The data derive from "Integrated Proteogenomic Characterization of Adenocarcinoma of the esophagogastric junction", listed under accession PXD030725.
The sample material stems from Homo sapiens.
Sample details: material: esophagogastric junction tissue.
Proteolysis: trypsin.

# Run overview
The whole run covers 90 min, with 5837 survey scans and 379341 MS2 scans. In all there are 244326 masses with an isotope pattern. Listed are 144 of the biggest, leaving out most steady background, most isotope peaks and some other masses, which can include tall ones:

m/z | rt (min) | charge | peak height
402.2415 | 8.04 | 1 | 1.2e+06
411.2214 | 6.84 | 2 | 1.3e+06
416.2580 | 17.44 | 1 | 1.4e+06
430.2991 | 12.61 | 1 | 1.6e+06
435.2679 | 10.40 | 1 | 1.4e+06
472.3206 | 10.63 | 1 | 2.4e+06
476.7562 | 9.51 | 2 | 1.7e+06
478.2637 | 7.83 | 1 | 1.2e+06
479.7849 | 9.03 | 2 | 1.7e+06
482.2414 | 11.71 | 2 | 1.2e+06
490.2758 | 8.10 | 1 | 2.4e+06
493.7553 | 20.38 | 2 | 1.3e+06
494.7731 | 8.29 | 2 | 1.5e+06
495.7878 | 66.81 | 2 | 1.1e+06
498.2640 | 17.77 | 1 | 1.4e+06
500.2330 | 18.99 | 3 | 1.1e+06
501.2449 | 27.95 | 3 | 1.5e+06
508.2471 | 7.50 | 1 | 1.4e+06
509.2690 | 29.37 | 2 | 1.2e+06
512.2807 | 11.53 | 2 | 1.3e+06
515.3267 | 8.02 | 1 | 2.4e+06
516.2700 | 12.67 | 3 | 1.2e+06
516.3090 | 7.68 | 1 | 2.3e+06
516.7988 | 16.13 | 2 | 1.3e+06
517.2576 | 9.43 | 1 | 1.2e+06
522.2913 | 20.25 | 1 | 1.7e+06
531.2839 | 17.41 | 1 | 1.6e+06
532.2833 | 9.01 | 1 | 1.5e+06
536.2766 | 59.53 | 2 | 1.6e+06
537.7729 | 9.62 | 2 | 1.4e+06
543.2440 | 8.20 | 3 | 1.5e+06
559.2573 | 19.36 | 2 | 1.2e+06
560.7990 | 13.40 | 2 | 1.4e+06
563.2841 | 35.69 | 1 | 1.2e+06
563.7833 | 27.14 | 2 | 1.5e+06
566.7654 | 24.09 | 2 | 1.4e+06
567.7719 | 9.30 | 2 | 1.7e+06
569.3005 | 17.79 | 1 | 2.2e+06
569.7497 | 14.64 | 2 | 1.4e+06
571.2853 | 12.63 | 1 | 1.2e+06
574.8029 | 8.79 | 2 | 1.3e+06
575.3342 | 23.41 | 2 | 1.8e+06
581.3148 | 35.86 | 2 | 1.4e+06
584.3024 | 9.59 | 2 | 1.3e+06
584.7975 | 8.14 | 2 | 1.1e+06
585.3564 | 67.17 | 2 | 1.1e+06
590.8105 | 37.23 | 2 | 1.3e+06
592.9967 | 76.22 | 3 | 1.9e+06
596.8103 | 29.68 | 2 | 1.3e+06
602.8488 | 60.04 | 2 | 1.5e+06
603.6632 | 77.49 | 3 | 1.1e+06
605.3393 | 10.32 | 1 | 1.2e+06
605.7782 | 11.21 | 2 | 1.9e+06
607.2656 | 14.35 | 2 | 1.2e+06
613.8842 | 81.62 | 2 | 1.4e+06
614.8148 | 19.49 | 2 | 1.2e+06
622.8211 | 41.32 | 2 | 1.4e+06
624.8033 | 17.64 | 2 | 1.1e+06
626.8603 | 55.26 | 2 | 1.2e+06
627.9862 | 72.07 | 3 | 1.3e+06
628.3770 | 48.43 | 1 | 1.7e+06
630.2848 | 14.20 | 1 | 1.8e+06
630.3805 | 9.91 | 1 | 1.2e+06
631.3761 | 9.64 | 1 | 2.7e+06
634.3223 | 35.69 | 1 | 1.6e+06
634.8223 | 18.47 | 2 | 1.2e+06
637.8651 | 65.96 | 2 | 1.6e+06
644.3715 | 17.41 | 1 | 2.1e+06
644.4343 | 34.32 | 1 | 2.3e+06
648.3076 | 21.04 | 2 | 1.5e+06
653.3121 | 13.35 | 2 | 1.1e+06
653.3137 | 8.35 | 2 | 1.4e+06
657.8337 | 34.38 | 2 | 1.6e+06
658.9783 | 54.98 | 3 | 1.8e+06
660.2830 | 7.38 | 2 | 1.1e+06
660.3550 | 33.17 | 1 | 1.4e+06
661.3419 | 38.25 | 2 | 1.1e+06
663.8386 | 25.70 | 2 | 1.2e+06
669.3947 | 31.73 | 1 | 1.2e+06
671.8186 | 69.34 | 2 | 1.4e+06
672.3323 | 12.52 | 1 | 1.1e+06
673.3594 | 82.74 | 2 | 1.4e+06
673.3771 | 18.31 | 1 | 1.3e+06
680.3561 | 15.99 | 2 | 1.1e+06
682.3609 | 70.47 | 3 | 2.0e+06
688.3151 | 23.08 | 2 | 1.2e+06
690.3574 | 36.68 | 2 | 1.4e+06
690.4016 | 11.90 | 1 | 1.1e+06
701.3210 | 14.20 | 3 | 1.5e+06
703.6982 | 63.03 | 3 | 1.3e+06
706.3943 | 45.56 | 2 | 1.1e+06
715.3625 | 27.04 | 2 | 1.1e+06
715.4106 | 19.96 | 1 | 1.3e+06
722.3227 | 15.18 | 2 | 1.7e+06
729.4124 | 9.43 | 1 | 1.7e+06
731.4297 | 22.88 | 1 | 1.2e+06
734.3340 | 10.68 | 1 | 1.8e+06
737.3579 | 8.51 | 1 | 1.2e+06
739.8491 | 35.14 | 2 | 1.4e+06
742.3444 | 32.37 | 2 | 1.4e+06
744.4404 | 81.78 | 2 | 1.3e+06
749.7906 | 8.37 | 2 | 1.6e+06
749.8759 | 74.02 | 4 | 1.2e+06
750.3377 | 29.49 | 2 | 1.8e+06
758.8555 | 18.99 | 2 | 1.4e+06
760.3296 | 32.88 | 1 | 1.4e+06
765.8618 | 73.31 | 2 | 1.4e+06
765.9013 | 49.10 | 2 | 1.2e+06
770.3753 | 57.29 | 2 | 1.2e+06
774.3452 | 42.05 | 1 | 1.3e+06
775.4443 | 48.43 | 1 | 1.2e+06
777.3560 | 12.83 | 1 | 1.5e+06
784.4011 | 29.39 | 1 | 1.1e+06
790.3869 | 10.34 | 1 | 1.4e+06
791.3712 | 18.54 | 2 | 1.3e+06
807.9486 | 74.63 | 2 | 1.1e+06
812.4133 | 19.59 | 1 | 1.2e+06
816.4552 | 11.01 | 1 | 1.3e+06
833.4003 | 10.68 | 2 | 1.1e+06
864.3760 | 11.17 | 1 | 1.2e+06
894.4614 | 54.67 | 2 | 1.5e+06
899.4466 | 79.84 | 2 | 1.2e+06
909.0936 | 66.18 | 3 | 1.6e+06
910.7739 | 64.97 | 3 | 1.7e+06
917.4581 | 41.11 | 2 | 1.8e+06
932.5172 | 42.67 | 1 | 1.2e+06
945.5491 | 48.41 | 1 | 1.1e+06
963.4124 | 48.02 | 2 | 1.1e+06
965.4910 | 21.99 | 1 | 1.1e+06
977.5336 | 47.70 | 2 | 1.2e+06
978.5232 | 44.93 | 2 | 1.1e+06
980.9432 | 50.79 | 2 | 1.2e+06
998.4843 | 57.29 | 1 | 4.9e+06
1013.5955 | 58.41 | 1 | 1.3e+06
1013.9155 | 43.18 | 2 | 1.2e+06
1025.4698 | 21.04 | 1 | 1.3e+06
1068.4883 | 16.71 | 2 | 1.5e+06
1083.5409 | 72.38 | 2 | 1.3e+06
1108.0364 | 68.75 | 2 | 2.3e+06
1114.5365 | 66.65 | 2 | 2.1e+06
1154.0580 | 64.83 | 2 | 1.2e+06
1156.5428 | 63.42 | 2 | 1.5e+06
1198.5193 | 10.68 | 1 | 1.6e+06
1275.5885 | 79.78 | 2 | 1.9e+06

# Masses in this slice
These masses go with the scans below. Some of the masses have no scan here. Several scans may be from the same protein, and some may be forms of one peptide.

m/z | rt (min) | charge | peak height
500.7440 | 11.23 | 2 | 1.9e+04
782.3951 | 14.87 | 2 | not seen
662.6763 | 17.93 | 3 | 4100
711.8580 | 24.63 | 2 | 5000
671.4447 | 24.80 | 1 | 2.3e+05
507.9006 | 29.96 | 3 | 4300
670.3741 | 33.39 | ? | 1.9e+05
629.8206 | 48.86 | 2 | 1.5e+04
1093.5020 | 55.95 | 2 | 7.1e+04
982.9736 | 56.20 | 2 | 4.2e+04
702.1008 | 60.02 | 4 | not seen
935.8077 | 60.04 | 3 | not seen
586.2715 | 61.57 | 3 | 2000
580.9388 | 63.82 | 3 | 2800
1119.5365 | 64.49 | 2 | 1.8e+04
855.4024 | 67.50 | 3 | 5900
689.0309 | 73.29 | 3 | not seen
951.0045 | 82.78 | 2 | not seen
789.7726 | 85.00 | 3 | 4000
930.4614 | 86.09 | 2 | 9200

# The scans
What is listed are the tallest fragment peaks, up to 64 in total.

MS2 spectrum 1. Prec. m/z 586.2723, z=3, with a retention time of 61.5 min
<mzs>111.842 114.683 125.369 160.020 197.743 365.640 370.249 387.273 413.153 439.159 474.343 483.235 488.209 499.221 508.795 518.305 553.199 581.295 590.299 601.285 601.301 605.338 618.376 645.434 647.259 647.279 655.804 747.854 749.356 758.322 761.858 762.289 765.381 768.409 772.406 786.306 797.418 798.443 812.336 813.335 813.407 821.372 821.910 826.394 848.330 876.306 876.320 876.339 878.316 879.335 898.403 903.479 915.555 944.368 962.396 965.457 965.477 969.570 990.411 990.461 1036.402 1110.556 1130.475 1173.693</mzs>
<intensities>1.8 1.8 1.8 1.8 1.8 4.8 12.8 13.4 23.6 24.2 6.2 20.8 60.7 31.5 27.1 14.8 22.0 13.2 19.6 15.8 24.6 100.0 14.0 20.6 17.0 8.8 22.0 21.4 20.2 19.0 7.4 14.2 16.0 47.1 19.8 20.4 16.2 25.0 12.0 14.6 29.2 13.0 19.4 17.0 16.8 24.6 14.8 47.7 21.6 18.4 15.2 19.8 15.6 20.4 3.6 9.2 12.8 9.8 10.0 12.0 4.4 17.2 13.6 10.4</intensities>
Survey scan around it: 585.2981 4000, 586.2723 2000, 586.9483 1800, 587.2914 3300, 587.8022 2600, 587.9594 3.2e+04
Assignments:
387.273 y3
518.305 y4
605.338 y5
768.409 y6
1110.556 y9
413.153 b3
647.259 b5
762.289 b6
876.339 b7
370.249 y3-17
848.330 a7
Peptide matches:
- M(+15.99)HQSFDNLYSMVLR (very strong)
Protein: Armadillo-like helical domain-containing protein 3 (ARMH3, Q5T2E6)

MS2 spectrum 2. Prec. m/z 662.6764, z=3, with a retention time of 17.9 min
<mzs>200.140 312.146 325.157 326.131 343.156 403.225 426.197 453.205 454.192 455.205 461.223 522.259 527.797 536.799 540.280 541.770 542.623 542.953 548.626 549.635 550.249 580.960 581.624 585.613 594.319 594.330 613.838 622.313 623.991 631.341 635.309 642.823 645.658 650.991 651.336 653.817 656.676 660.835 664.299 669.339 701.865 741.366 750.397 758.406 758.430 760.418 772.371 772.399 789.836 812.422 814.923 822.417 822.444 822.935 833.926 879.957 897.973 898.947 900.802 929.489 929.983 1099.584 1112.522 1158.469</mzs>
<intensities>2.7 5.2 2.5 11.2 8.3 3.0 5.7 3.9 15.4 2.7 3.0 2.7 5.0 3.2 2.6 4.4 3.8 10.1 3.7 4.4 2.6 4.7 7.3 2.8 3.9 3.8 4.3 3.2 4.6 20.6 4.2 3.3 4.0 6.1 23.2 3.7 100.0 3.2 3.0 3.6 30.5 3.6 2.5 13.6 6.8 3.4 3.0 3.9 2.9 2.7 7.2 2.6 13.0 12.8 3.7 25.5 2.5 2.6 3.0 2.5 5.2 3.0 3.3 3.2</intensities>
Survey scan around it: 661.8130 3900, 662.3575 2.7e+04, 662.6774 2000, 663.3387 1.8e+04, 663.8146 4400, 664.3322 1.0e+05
Assignments: nothing assigned
Peptide matches: unassigned

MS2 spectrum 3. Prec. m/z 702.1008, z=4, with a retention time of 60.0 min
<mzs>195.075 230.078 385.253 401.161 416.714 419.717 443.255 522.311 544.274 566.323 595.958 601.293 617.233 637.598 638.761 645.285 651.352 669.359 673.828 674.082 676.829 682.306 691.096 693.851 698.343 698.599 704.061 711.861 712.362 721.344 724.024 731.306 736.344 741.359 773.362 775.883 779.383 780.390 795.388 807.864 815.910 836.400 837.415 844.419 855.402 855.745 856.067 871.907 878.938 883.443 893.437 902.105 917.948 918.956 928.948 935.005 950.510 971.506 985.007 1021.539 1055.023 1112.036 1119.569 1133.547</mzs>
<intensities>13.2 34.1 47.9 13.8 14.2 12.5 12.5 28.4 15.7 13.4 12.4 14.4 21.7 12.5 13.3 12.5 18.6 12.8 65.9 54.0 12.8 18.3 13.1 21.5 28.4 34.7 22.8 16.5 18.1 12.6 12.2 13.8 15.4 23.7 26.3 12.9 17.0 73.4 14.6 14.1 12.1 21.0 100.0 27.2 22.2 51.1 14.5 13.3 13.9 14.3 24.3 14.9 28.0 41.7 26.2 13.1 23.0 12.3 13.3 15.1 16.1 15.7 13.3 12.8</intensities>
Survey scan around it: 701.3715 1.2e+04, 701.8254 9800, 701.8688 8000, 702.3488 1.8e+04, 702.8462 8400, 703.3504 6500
Assignments:
385.253 y3
522.311 y4
651.352 y5
780.390 y6
837.415 y7
950.510 y8
1021.539 y9
711.861 y12(2+)
844.419 y14(2+)
917.948 y15(2+)
741.359 y18(3+)
855.402 y21(3+)
673.828 y22(4+)
971.506 b8
985.007 b16(2+)
566.323 b5-18
1133.547 b19-18(2+)
674.082 y22(4+)+i
712.362 y12(2+)+i
855.745 y21(3+)+i
Peptide matches:
- IKDNINC(+57.02)LFQHC(+57.02)IQALGEEHPIR (very strong)
Protein: Armadillo-like helical domain-containing protein 3 (ARMH3, Q5T2E6)

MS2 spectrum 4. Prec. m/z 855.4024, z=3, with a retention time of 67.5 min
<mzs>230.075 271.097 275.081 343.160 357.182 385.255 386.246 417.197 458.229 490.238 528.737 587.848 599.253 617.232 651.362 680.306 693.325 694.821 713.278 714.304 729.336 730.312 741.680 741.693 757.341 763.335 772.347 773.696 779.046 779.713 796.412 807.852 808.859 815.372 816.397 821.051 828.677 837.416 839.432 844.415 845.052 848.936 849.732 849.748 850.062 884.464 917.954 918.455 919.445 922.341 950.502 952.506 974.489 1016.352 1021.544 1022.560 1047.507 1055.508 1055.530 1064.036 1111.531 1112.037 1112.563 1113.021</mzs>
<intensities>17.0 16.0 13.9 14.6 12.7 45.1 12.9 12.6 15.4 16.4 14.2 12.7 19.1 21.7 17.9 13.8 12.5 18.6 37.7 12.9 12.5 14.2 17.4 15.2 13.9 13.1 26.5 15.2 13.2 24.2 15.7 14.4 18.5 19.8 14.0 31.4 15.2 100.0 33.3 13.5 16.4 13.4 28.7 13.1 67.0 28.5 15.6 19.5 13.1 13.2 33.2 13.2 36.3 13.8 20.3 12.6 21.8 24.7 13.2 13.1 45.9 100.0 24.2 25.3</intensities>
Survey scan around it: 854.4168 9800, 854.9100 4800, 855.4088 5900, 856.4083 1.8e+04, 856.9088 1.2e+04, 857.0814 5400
Relative to scan 3, the neutral mass is about 241.19 Da lighter. Recurring here: scan 3's y3, y5, y7, y8, y9, y14(2+) and y15(2+). Moved by the same mass: that scan's b8 to 730.312 (b6 here).
Assignments:
385.255 y3
651.362 y5
837.416 y7
950.502 y8
1021.544 y9
844.415 y14(2+)
917.954 y15(2+)
974.489 y16(2+)
1111.531 y18(2+)
779.046 y19(3+)
230.075 b2
343.160 b3
617.232 b5
730.312 b6
772.347 b12(2+)
807.852 b13(2+)
713.278 b6-17
763.335 b12-18(2+)
849.732 parent-17(3+)
850.062 parent-17(3+)+i
918.455 y15(2+)+i
1112.037 y18(2+)+i
Peptide matches:
- DNINC(+57.02)LFQHC(+57.02)IQALGEEHPIR (very strong)
Protein: Armadillo-like helical domain-containing protein 3 (ARMH3, Q5T2E6)

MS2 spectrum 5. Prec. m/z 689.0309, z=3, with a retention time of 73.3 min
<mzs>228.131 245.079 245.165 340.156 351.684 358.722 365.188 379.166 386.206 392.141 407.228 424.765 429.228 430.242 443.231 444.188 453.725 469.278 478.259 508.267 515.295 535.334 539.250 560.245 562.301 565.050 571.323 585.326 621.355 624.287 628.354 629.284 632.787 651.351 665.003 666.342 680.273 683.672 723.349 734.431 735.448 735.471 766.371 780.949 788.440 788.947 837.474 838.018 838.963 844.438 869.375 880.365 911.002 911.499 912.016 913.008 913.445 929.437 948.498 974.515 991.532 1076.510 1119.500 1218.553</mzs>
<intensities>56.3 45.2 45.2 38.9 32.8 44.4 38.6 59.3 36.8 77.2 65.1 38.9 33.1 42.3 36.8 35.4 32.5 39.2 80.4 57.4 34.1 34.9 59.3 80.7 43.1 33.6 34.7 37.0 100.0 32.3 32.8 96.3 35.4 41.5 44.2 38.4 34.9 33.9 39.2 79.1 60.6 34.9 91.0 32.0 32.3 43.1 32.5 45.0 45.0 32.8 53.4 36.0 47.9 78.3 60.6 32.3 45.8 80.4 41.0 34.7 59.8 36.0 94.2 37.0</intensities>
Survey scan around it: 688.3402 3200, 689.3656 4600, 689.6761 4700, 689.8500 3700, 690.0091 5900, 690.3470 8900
Assignments:
407.228 y3
508.267 y4
621.355 y5
734.431 y6
837.474 y14(2+)
911.002 y15(2+)
245.079 b2
392.141 b3
1119.500 b9
560.245 b9(2+)
1218.553 b10
358.722 y6-18(2+)
911.499 y15(2+)+i
Peptide matches:
- DEFVIRDEDVIILTYPK (very strong)
Protein: Sulfotransferase 2A1 (SULT2A1, Q06520)

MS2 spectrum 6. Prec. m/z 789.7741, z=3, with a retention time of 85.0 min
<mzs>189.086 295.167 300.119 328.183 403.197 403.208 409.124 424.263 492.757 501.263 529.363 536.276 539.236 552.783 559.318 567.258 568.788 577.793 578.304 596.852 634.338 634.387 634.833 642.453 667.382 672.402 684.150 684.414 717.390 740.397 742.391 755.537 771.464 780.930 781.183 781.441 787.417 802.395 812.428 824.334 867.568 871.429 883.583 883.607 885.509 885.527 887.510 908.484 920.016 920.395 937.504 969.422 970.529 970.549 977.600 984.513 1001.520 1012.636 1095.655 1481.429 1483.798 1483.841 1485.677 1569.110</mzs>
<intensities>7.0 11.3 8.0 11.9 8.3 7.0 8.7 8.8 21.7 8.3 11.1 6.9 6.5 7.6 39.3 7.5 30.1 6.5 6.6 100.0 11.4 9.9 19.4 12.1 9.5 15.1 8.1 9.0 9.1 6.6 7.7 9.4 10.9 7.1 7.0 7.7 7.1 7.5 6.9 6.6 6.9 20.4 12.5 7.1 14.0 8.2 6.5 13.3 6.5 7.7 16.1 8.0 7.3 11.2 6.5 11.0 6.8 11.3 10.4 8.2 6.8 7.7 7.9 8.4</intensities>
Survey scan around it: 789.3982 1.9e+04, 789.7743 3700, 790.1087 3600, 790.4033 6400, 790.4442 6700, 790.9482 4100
Assignments:
1001.520 y8
501.263 y8(2+)
920.016 y16(2+)
970.529 y17(2+)
492.757 y8-17(2+)
Peptide matches:
- ISVQTNEAILLALYEAVHLNR (weak)
Protein: Armadillo-like helical domain-containing protein 3 (ARMH3, Q5T2E6), if the peptide is right

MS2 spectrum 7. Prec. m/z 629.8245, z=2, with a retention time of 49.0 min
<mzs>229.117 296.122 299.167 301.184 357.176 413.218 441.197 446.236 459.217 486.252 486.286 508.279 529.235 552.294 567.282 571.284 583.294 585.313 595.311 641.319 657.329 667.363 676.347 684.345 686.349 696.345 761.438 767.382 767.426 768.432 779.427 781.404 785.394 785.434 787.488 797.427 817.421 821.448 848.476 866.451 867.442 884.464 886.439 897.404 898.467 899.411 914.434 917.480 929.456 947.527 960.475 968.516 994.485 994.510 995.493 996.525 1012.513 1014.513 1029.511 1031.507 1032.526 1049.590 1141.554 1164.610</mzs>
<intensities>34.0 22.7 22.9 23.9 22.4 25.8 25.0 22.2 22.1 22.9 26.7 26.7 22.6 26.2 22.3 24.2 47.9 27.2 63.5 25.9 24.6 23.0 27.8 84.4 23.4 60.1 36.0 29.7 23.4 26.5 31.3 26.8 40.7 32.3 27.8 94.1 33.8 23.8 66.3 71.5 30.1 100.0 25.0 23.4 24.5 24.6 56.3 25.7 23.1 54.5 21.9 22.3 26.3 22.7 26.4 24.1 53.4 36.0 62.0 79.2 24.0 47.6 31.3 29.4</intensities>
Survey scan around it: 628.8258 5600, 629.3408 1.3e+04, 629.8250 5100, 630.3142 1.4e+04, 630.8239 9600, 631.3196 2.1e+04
Assignments:
676.347 y6
960.475 y8
1031.507 y9
299.167 b3
446.236 b4
583.294 b5
684.345 b6
797.427 b7
884.464 b8
1012.513 b9
1141.554 b10
571.284 b10(2+)
229.117 y2-18
357.176 y3-18
779.427 b7-18
866.451 b8-18
867.442 b8-17
994.510 b9-18
995.493 b9-17
Peptide matches:
- NLAFHTLSQEV (very strong)
Protein: Armadillo-like helical domain-containing protein 3 (ARMH3, Q5T2E6)

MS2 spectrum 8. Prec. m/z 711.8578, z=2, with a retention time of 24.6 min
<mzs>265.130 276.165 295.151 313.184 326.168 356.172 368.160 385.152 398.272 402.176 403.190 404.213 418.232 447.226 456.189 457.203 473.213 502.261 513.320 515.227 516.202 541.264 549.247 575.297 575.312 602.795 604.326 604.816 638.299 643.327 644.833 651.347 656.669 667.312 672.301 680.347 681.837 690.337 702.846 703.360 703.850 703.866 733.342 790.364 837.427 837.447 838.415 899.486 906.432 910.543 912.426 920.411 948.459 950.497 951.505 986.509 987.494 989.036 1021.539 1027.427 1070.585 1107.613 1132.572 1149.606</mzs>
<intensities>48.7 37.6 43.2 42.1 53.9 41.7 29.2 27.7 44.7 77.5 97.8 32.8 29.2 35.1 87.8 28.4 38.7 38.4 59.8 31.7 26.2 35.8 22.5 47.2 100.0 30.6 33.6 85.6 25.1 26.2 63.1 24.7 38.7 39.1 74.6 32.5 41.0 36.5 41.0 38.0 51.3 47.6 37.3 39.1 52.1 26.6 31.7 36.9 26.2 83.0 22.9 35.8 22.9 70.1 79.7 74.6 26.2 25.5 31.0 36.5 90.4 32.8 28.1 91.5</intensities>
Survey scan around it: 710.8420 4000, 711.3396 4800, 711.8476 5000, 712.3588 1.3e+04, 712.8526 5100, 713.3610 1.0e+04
Against scan 4, the neutral mass is about 1141.48 Da lighter. Shared peaks include scan 4's y5, y7, y8 and y9.
Assignments:
651.347 y5
837.427 y7
950.497 y8
1021.539 y9
1149.606 y10
575.297 y10(2+)
402.176 b3
473.213 b4
643.327 b6
502.261 y9-18(2+)
1132.572 y10-17
385.152 b3-17
456.189 b4-17
702.846 parent-18(2+)
703.360 parent-17(2+)
313.184 internal IQA
703.866 parent-17(2+)+i
951.505 y8+i
Peptide matches:
- C(+57.02)IQALGEEHPIR (very strong)
Protein: Armadillo-like helical domain-containing protein 3 (ARMH3, Q5T2E6)

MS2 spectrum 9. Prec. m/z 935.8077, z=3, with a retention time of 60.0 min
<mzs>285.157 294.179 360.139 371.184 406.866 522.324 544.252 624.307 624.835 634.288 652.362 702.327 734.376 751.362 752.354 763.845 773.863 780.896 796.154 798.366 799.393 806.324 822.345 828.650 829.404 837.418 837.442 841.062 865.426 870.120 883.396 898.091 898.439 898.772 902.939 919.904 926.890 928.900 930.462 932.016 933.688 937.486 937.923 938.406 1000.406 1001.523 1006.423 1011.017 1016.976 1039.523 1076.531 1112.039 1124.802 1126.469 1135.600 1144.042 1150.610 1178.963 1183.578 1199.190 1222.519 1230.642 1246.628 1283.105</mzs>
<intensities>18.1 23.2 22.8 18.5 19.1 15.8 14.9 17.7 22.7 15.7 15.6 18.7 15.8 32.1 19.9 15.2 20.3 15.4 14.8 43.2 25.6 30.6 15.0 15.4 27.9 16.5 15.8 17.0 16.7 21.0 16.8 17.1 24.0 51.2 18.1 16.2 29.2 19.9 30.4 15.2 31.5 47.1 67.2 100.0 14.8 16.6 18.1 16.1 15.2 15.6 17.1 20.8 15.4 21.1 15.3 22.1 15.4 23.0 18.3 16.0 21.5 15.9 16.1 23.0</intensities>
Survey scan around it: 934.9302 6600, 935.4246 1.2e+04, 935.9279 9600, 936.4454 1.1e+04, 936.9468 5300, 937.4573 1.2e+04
Assignments:
522.324 y4
837.418 y7
1246.628 b10
763.845 b12-17(2+)
Peptide matches:
- IKDNINC(+57.02)LFQHC(+57.02)IQALGEEHPIR (weak)
Protein: Armadillo-like helical domain-containing protein 3 (ARMH3, Q5T2E6), if the peptide is right

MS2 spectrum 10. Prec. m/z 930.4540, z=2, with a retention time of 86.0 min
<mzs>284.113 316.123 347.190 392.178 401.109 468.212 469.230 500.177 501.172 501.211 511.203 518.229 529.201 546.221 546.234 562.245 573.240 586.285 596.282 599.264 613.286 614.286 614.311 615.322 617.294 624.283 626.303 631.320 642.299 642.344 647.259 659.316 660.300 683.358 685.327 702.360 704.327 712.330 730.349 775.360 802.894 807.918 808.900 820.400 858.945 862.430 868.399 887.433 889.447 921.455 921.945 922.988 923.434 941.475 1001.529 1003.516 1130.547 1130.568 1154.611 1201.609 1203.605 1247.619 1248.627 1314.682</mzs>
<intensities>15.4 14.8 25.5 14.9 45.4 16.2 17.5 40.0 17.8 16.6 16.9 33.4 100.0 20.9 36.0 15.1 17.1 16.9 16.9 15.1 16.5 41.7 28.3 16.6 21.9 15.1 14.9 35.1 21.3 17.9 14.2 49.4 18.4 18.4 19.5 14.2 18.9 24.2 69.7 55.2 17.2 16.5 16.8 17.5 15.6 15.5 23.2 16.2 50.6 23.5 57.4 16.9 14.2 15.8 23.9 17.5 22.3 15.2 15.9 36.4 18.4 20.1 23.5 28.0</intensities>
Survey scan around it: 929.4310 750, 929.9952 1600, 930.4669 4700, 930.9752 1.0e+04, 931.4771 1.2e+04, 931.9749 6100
Assignments:
615.322 y5
775.360 y6
1001.529 y8
1130.568 y9
1201.609 y10
1314.682 y11
807.918 y13(2+)
546.234 b5
659.316 b6
730.349 b7
529.201 b5-17
642.299 b6-17
712.330 b7-18
631.320 a6
702.360 a7
921.455 parent-18(2+)
921.945 parent-17(2+)
Peptide matches:
- SGTNWLAEILC(+57.02)LMHSK (strong)
Protein: Sulfotransferase 2A1 (SULT2A1, Q06520)

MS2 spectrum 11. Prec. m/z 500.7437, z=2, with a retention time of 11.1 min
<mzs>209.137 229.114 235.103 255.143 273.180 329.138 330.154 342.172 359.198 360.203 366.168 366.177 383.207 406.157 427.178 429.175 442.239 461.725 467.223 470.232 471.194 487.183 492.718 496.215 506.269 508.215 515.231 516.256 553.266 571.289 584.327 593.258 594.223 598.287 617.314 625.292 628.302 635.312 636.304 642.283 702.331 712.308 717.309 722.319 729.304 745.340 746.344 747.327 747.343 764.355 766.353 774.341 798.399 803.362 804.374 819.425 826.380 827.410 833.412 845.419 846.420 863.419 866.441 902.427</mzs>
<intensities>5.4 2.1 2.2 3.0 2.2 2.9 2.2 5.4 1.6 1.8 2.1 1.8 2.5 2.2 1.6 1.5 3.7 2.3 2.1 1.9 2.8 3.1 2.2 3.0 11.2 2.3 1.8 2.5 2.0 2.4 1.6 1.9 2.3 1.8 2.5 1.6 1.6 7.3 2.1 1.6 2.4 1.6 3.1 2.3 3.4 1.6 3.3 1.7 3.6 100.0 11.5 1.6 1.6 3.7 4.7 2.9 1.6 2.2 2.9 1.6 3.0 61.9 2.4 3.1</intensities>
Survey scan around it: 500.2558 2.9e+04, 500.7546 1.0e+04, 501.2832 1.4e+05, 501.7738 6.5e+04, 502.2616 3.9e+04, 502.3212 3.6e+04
Assignments:
359.198 y3
506.269 y4
635.312 y5
764.355 y6
863.419 y7
366.177 b3
642.283 b5
729.304 b6
826.380 b7
255.143 y2-17
342.172 y3-17
746.344 y6-18
747.327 y6-17
845.419 y7-18
209.137 a2
406.157 internal EEF
Peptide matches:
- HVEEFSPR (very strong)
Protein: DNA replication licensing factor MCM6 (MCM6, Q14566)

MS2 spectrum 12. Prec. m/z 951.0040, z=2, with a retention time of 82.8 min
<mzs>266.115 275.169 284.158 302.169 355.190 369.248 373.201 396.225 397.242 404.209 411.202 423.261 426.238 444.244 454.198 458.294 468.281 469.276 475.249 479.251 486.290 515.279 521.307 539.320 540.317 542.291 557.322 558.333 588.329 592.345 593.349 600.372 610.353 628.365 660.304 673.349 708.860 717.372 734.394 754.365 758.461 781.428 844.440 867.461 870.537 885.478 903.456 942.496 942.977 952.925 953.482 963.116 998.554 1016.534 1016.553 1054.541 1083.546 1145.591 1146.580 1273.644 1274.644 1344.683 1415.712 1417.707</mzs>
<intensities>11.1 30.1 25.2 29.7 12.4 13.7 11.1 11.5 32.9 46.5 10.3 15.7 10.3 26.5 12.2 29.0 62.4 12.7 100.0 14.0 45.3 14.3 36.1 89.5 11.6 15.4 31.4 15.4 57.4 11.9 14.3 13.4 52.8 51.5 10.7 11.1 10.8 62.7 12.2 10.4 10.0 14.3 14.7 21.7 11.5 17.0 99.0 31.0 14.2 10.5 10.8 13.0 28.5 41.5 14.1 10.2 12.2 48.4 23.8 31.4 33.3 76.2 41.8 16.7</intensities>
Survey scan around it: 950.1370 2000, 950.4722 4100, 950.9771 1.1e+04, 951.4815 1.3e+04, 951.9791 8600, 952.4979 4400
Assignments:
1273.644 y11
1344.683 y12
1415.712 y13
302.169 b3
486.290 b5
557.322 b6
628.365 b7
284.158 b3-18
397.242 b4-18
468.281 b5-18
539.320 b6-18
610.353 b7-18
458.294 a5
600.372 a7
942.496 parent-17(2+)
369.248 internal ILAA
396.225 internal ANPI
1274.644 y11+i
Peptide matches:
- TSILAAANPISGHYDRSK (weak)
Protein: DNA replication licensing factor MCM6 (MCM6, Q14566), if the peptide is right

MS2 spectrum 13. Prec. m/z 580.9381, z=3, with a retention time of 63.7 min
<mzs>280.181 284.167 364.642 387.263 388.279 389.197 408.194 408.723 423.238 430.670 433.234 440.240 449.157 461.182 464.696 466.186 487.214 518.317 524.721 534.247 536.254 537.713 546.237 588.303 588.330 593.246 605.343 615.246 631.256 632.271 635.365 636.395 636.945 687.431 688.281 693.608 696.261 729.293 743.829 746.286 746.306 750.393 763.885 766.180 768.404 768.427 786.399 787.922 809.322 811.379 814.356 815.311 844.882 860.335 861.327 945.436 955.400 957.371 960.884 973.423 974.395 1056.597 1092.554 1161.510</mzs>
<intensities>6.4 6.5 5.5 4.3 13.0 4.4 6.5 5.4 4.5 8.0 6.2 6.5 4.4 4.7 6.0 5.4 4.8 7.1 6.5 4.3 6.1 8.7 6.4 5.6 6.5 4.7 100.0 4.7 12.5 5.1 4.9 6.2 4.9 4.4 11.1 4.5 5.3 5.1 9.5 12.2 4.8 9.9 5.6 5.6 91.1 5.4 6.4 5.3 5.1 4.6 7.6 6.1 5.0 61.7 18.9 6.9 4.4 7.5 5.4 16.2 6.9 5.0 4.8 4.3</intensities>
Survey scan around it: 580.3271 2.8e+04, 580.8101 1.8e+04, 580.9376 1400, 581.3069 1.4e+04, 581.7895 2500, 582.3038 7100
Relative to scan 1, this peptide measures about 16.00 Da lighter. The peaks in common include scan 1's y4, y5 and y6. Moved by the same mass: that scan's b5 to 631.256, b6 to 746.286, b7 to 860.335.
Assignments:
518.317 y4
605.343 y5
768.404 y6
631.256 b5
746.286 b6
860.335 b7
430.670 b7(2+)
973.423 b8
487.214 b8(2+)
750.393 y6-18
1092.554 y9-18
466.186 b4-18
364.642 b6-18(2+)
955.400 b8-18
Peptide matches:
- MHQSFDNLYSMVLR (strong)
Protein: Armadillo-like helical domain-containing protein 3 (ARMH3, Q5T2E6)

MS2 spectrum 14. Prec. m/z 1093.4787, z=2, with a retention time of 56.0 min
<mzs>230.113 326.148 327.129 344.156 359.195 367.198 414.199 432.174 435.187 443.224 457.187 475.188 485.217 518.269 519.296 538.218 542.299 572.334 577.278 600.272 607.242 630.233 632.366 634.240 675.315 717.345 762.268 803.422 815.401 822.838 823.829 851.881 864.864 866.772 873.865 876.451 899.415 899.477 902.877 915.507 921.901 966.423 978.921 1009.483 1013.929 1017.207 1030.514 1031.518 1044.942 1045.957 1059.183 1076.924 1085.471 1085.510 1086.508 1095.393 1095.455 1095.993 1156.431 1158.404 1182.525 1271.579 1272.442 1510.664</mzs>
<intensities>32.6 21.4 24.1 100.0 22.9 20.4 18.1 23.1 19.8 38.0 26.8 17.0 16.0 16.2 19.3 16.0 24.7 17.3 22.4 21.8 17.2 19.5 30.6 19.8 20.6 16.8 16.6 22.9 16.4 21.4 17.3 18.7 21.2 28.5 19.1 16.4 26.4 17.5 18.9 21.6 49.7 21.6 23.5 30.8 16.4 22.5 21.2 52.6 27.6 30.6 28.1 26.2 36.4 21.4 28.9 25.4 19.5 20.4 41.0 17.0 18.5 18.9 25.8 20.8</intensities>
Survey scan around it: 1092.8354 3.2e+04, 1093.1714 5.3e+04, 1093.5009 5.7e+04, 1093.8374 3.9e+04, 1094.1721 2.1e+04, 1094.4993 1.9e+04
Assignments:
230.113 y2
344.156 y3
443.224 y4
542.299 y5
915.507 y8
1030.514 y9
432.174 b5
1156.431 b11
326.148 y3-18
327.129 y3-17
1271.579 y11-17
630.233 b7-18
Peptide matches:
- GSTEGSESYEEDPYLVVNPN (strong)
Protein: DNA replication licensing factor MCM6 (MCM6, Q14566)

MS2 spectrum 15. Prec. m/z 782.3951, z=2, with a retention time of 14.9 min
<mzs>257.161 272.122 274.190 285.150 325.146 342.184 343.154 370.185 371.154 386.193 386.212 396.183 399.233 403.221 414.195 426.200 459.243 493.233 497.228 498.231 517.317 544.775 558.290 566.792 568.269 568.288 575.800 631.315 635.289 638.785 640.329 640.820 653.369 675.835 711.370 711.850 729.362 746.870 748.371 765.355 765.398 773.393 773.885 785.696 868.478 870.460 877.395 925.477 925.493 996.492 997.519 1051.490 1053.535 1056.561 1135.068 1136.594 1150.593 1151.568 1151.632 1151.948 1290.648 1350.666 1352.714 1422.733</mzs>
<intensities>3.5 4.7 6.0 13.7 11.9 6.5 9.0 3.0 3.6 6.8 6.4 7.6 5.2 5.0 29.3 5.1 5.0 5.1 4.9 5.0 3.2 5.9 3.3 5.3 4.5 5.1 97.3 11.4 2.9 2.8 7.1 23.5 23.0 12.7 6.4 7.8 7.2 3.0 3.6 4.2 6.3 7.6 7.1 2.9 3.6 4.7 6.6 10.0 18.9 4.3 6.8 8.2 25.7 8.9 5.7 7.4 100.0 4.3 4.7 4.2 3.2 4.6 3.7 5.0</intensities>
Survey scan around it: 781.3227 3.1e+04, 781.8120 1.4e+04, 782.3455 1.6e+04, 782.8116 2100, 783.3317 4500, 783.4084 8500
Assignments:
274.190 y2
403.221 y3
653.369 y5
925.477 y8
1053.535 y10
1150.593 y11
575.800 y11(2+)
640.329 y12(2+)
1350.666 y13
675.835 y13(2+)
711.370 y14(2+)
746.870 y15(2+)
285.150 b4
414.195 b5
568.269 b7
257.161 y2-17
386.193 y3-17
566.792 y11-18(2+)
631.315 y12-18(2+)
396.183 b5-18
493.233 b6-18
765.355 b10-18
773.393 parent-18(2+)
773.885 parent-17(2+)
272.122 internal AAE
498.231 internal PGAGSQ
Peptide matches:
- AAAAEPGAGSQHLEVR (very strong)
Protein: DNA replication licensing factor MCM6 (MCM6, Q14566)

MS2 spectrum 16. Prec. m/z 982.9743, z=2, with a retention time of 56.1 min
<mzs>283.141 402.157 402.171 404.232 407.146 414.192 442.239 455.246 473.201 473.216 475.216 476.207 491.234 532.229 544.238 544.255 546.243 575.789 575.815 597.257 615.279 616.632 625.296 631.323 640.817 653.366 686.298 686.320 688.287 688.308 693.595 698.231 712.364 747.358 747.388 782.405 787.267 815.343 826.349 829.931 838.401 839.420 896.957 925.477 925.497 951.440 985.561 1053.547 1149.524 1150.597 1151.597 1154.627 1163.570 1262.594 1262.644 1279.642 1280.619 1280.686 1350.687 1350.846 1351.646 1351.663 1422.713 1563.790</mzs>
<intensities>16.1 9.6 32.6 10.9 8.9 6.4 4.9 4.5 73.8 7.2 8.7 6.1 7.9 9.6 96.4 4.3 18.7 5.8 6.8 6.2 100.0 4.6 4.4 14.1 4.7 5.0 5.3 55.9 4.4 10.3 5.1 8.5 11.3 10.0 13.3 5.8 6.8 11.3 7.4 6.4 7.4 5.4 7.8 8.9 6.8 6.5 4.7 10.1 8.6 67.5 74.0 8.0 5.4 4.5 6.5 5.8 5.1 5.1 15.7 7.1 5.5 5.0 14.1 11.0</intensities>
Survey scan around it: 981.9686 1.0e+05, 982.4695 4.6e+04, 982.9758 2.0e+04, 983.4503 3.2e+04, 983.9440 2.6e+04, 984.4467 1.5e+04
Relative to scan 15, the neutral mass is about 401.16 Da heavier. Recurring here: scan 15's y5, y8, y10, y11 and y13. Shifted by that mass: scan 15's b4 to 686.320 (b7 here).
Assignments:
653.366 y5
925.477 y8
1053.547 y10
1150.597 y11
1279.642 y12
1350.687 y13
1563.790 y16
782.405 y16(2+)
402.171 b3
473.201 b4
544.238 b5
615.279 b6
686.320 b7
1262.594 y12-17
631.323 y12-18(2+)
829.931 y17-18(2+)
951.440 b10-18
283.141 internal PGAG
1151.597 y11+i
Peptide matches:
- (+42.01)-MDLAAAAEPGAGSQHLEVR (very strong)
Protein: DNA replication licensing factor MCM6 (MCM6, Q14566)

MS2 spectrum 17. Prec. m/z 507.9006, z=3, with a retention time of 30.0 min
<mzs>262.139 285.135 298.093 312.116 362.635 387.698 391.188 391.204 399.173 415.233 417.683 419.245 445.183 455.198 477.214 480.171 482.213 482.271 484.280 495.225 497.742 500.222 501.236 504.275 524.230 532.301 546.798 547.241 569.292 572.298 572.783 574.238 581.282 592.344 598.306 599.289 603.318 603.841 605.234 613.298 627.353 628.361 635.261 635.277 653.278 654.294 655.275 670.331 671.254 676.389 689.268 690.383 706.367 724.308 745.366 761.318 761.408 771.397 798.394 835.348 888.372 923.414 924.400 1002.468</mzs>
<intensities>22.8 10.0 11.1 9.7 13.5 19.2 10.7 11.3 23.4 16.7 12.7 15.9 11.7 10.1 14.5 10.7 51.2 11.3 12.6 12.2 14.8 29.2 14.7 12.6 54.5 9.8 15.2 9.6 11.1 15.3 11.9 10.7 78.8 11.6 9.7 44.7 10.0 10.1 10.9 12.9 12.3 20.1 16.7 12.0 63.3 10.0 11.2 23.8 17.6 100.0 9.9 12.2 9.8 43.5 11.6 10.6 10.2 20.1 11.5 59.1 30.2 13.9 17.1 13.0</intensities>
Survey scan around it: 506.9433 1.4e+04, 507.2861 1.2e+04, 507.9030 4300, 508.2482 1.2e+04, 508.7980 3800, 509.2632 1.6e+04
Assignments:
262.139 y2
524.230 y4
653.278 y5
724.308 y6
923.414 y8
399.173 b3
500.222 b4
599.289 b5
670.331 b6
798.394 b7
391.204 y3-18
635.261 y5-18
835.348 y7-17
417.683 y7-18(2+)
482.213 b4-18
581.282 b5-18
391.188 b7-17(2+)
285.135 internal HF
Peptide matches:
- NHFTVAQAEDFDK (very strong)
Protein: Sulfotransferase 2A1 (SULT2A1, Q06520)

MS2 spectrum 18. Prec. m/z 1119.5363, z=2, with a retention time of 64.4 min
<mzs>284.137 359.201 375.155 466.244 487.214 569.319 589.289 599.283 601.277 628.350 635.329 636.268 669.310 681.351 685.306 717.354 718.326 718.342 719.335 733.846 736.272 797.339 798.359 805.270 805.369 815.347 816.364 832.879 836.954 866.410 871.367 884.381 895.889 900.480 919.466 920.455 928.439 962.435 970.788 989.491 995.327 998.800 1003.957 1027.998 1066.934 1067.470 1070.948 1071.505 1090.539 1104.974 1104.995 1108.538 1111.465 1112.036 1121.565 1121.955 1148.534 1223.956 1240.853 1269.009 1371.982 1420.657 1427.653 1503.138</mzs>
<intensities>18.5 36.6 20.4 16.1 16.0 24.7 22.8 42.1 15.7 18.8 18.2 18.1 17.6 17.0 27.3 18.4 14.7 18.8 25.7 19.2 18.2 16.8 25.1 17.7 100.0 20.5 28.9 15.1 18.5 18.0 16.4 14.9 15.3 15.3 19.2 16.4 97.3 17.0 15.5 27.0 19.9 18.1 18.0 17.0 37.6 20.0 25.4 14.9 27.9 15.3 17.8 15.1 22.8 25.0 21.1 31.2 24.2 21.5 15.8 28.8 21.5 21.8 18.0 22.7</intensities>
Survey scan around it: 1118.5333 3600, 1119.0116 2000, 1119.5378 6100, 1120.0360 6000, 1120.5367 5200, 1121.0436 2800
Assignments:
359.201 y3
589.289 y5
718.342 y6
805.369 y7
989.491 y9
1090.539 y10
599.283 b5
815.347 b7
928.439 b8
1148.534 b10
797.339 b7-18
Peptide matches:
- SPWVESEIGYTALSETESPR (strong)
Protein: Sulfotransferase 2A1 (SULT2A1, Q06520)

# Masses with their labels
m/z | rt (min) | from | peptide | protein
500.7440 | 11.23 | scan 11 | HVEEFSPR | MCM6
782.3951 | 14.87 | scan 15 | AAAAEPGAGSQHLEVR | MCM6
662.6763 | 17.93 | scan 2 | unlabelled | -
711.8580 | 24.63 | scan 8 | C(+57.02)IQALGEEHPIR | ARMH3
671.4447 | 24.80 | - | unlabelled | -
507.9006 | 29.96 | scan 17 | NHFTVAQAEDFDK | SULT2A1
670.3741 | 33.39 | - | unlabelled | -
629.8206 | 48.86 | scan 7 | NLAFHTLSQEV | ARMH3
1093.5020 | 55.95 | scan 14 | GSTEGSESYEEDPYLVVNPN | MCM6
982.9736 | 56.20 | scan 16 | (+42.01)-MDLAAAAEPGAGSQHLEVR | MCM6
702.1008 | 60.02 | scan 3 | IKDNINC(+57.02)LFQHC(+57.02)IQALGEEHPIR | ARMH3
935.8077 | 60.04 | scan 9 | IKDNINC(+57.02)LFQHC(+57.02)IQALGEEHPIR (uncertain) | ARMH3, if the peptide is right
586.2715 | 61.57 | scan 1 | M(+15.99)HQSFDNLYSMVLR | ARMH3
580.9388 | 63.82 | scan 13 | MHQSFDNLYSMVLR | ARMH3
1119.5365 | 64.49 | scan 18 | SPWVESEIGYTALSETESPR | SULT2A1
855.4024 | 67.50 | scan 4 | DNINC(+57.02)LFQHC(+57.02)IQALGEEHPIR | ARMH3
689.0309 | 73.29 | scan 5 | DEFVIRDEDVIILTYPK | SULT2A1
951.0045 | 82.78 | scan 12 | TSILAAANPISGHYDRSK (uncertain) | MCM6, if the peptide is right
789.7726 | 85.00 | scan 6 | ISVQTNEAILLALYEAVHLNR (uncertain) | ARMH3, if the peptide is right
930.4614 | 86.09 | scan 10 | SGTNWLAEILC(+57.02)LMHSK | SULT2A1

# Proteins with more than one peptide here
- Scans 1, 3, 4, 7, 8 and 13: 5 peptides of Armadillo-like helical domain-containing protein 3 (ARMH3, Q5T2E6). These scans cover residues 74-96, 558-571 and 670-680 of its 689 residues. Scans 6 and 9 may belong here too.
- Scans 5, 10, 17 and 18: 4 peptides of Sulfotransferase 2A1 (SULT2A1, Q06520). These scans cover residues 28-60, 75-94 and 256-268 of its 285 residues.
- Scans 11, 14, 15 and 16: 4 peptides of DNA replication licensing factor MCM6 (MCM6, Q14566). These scans cover residues 1-19, 408-415 and 797-816 of its 821 residues. Scan 12 may belong here too.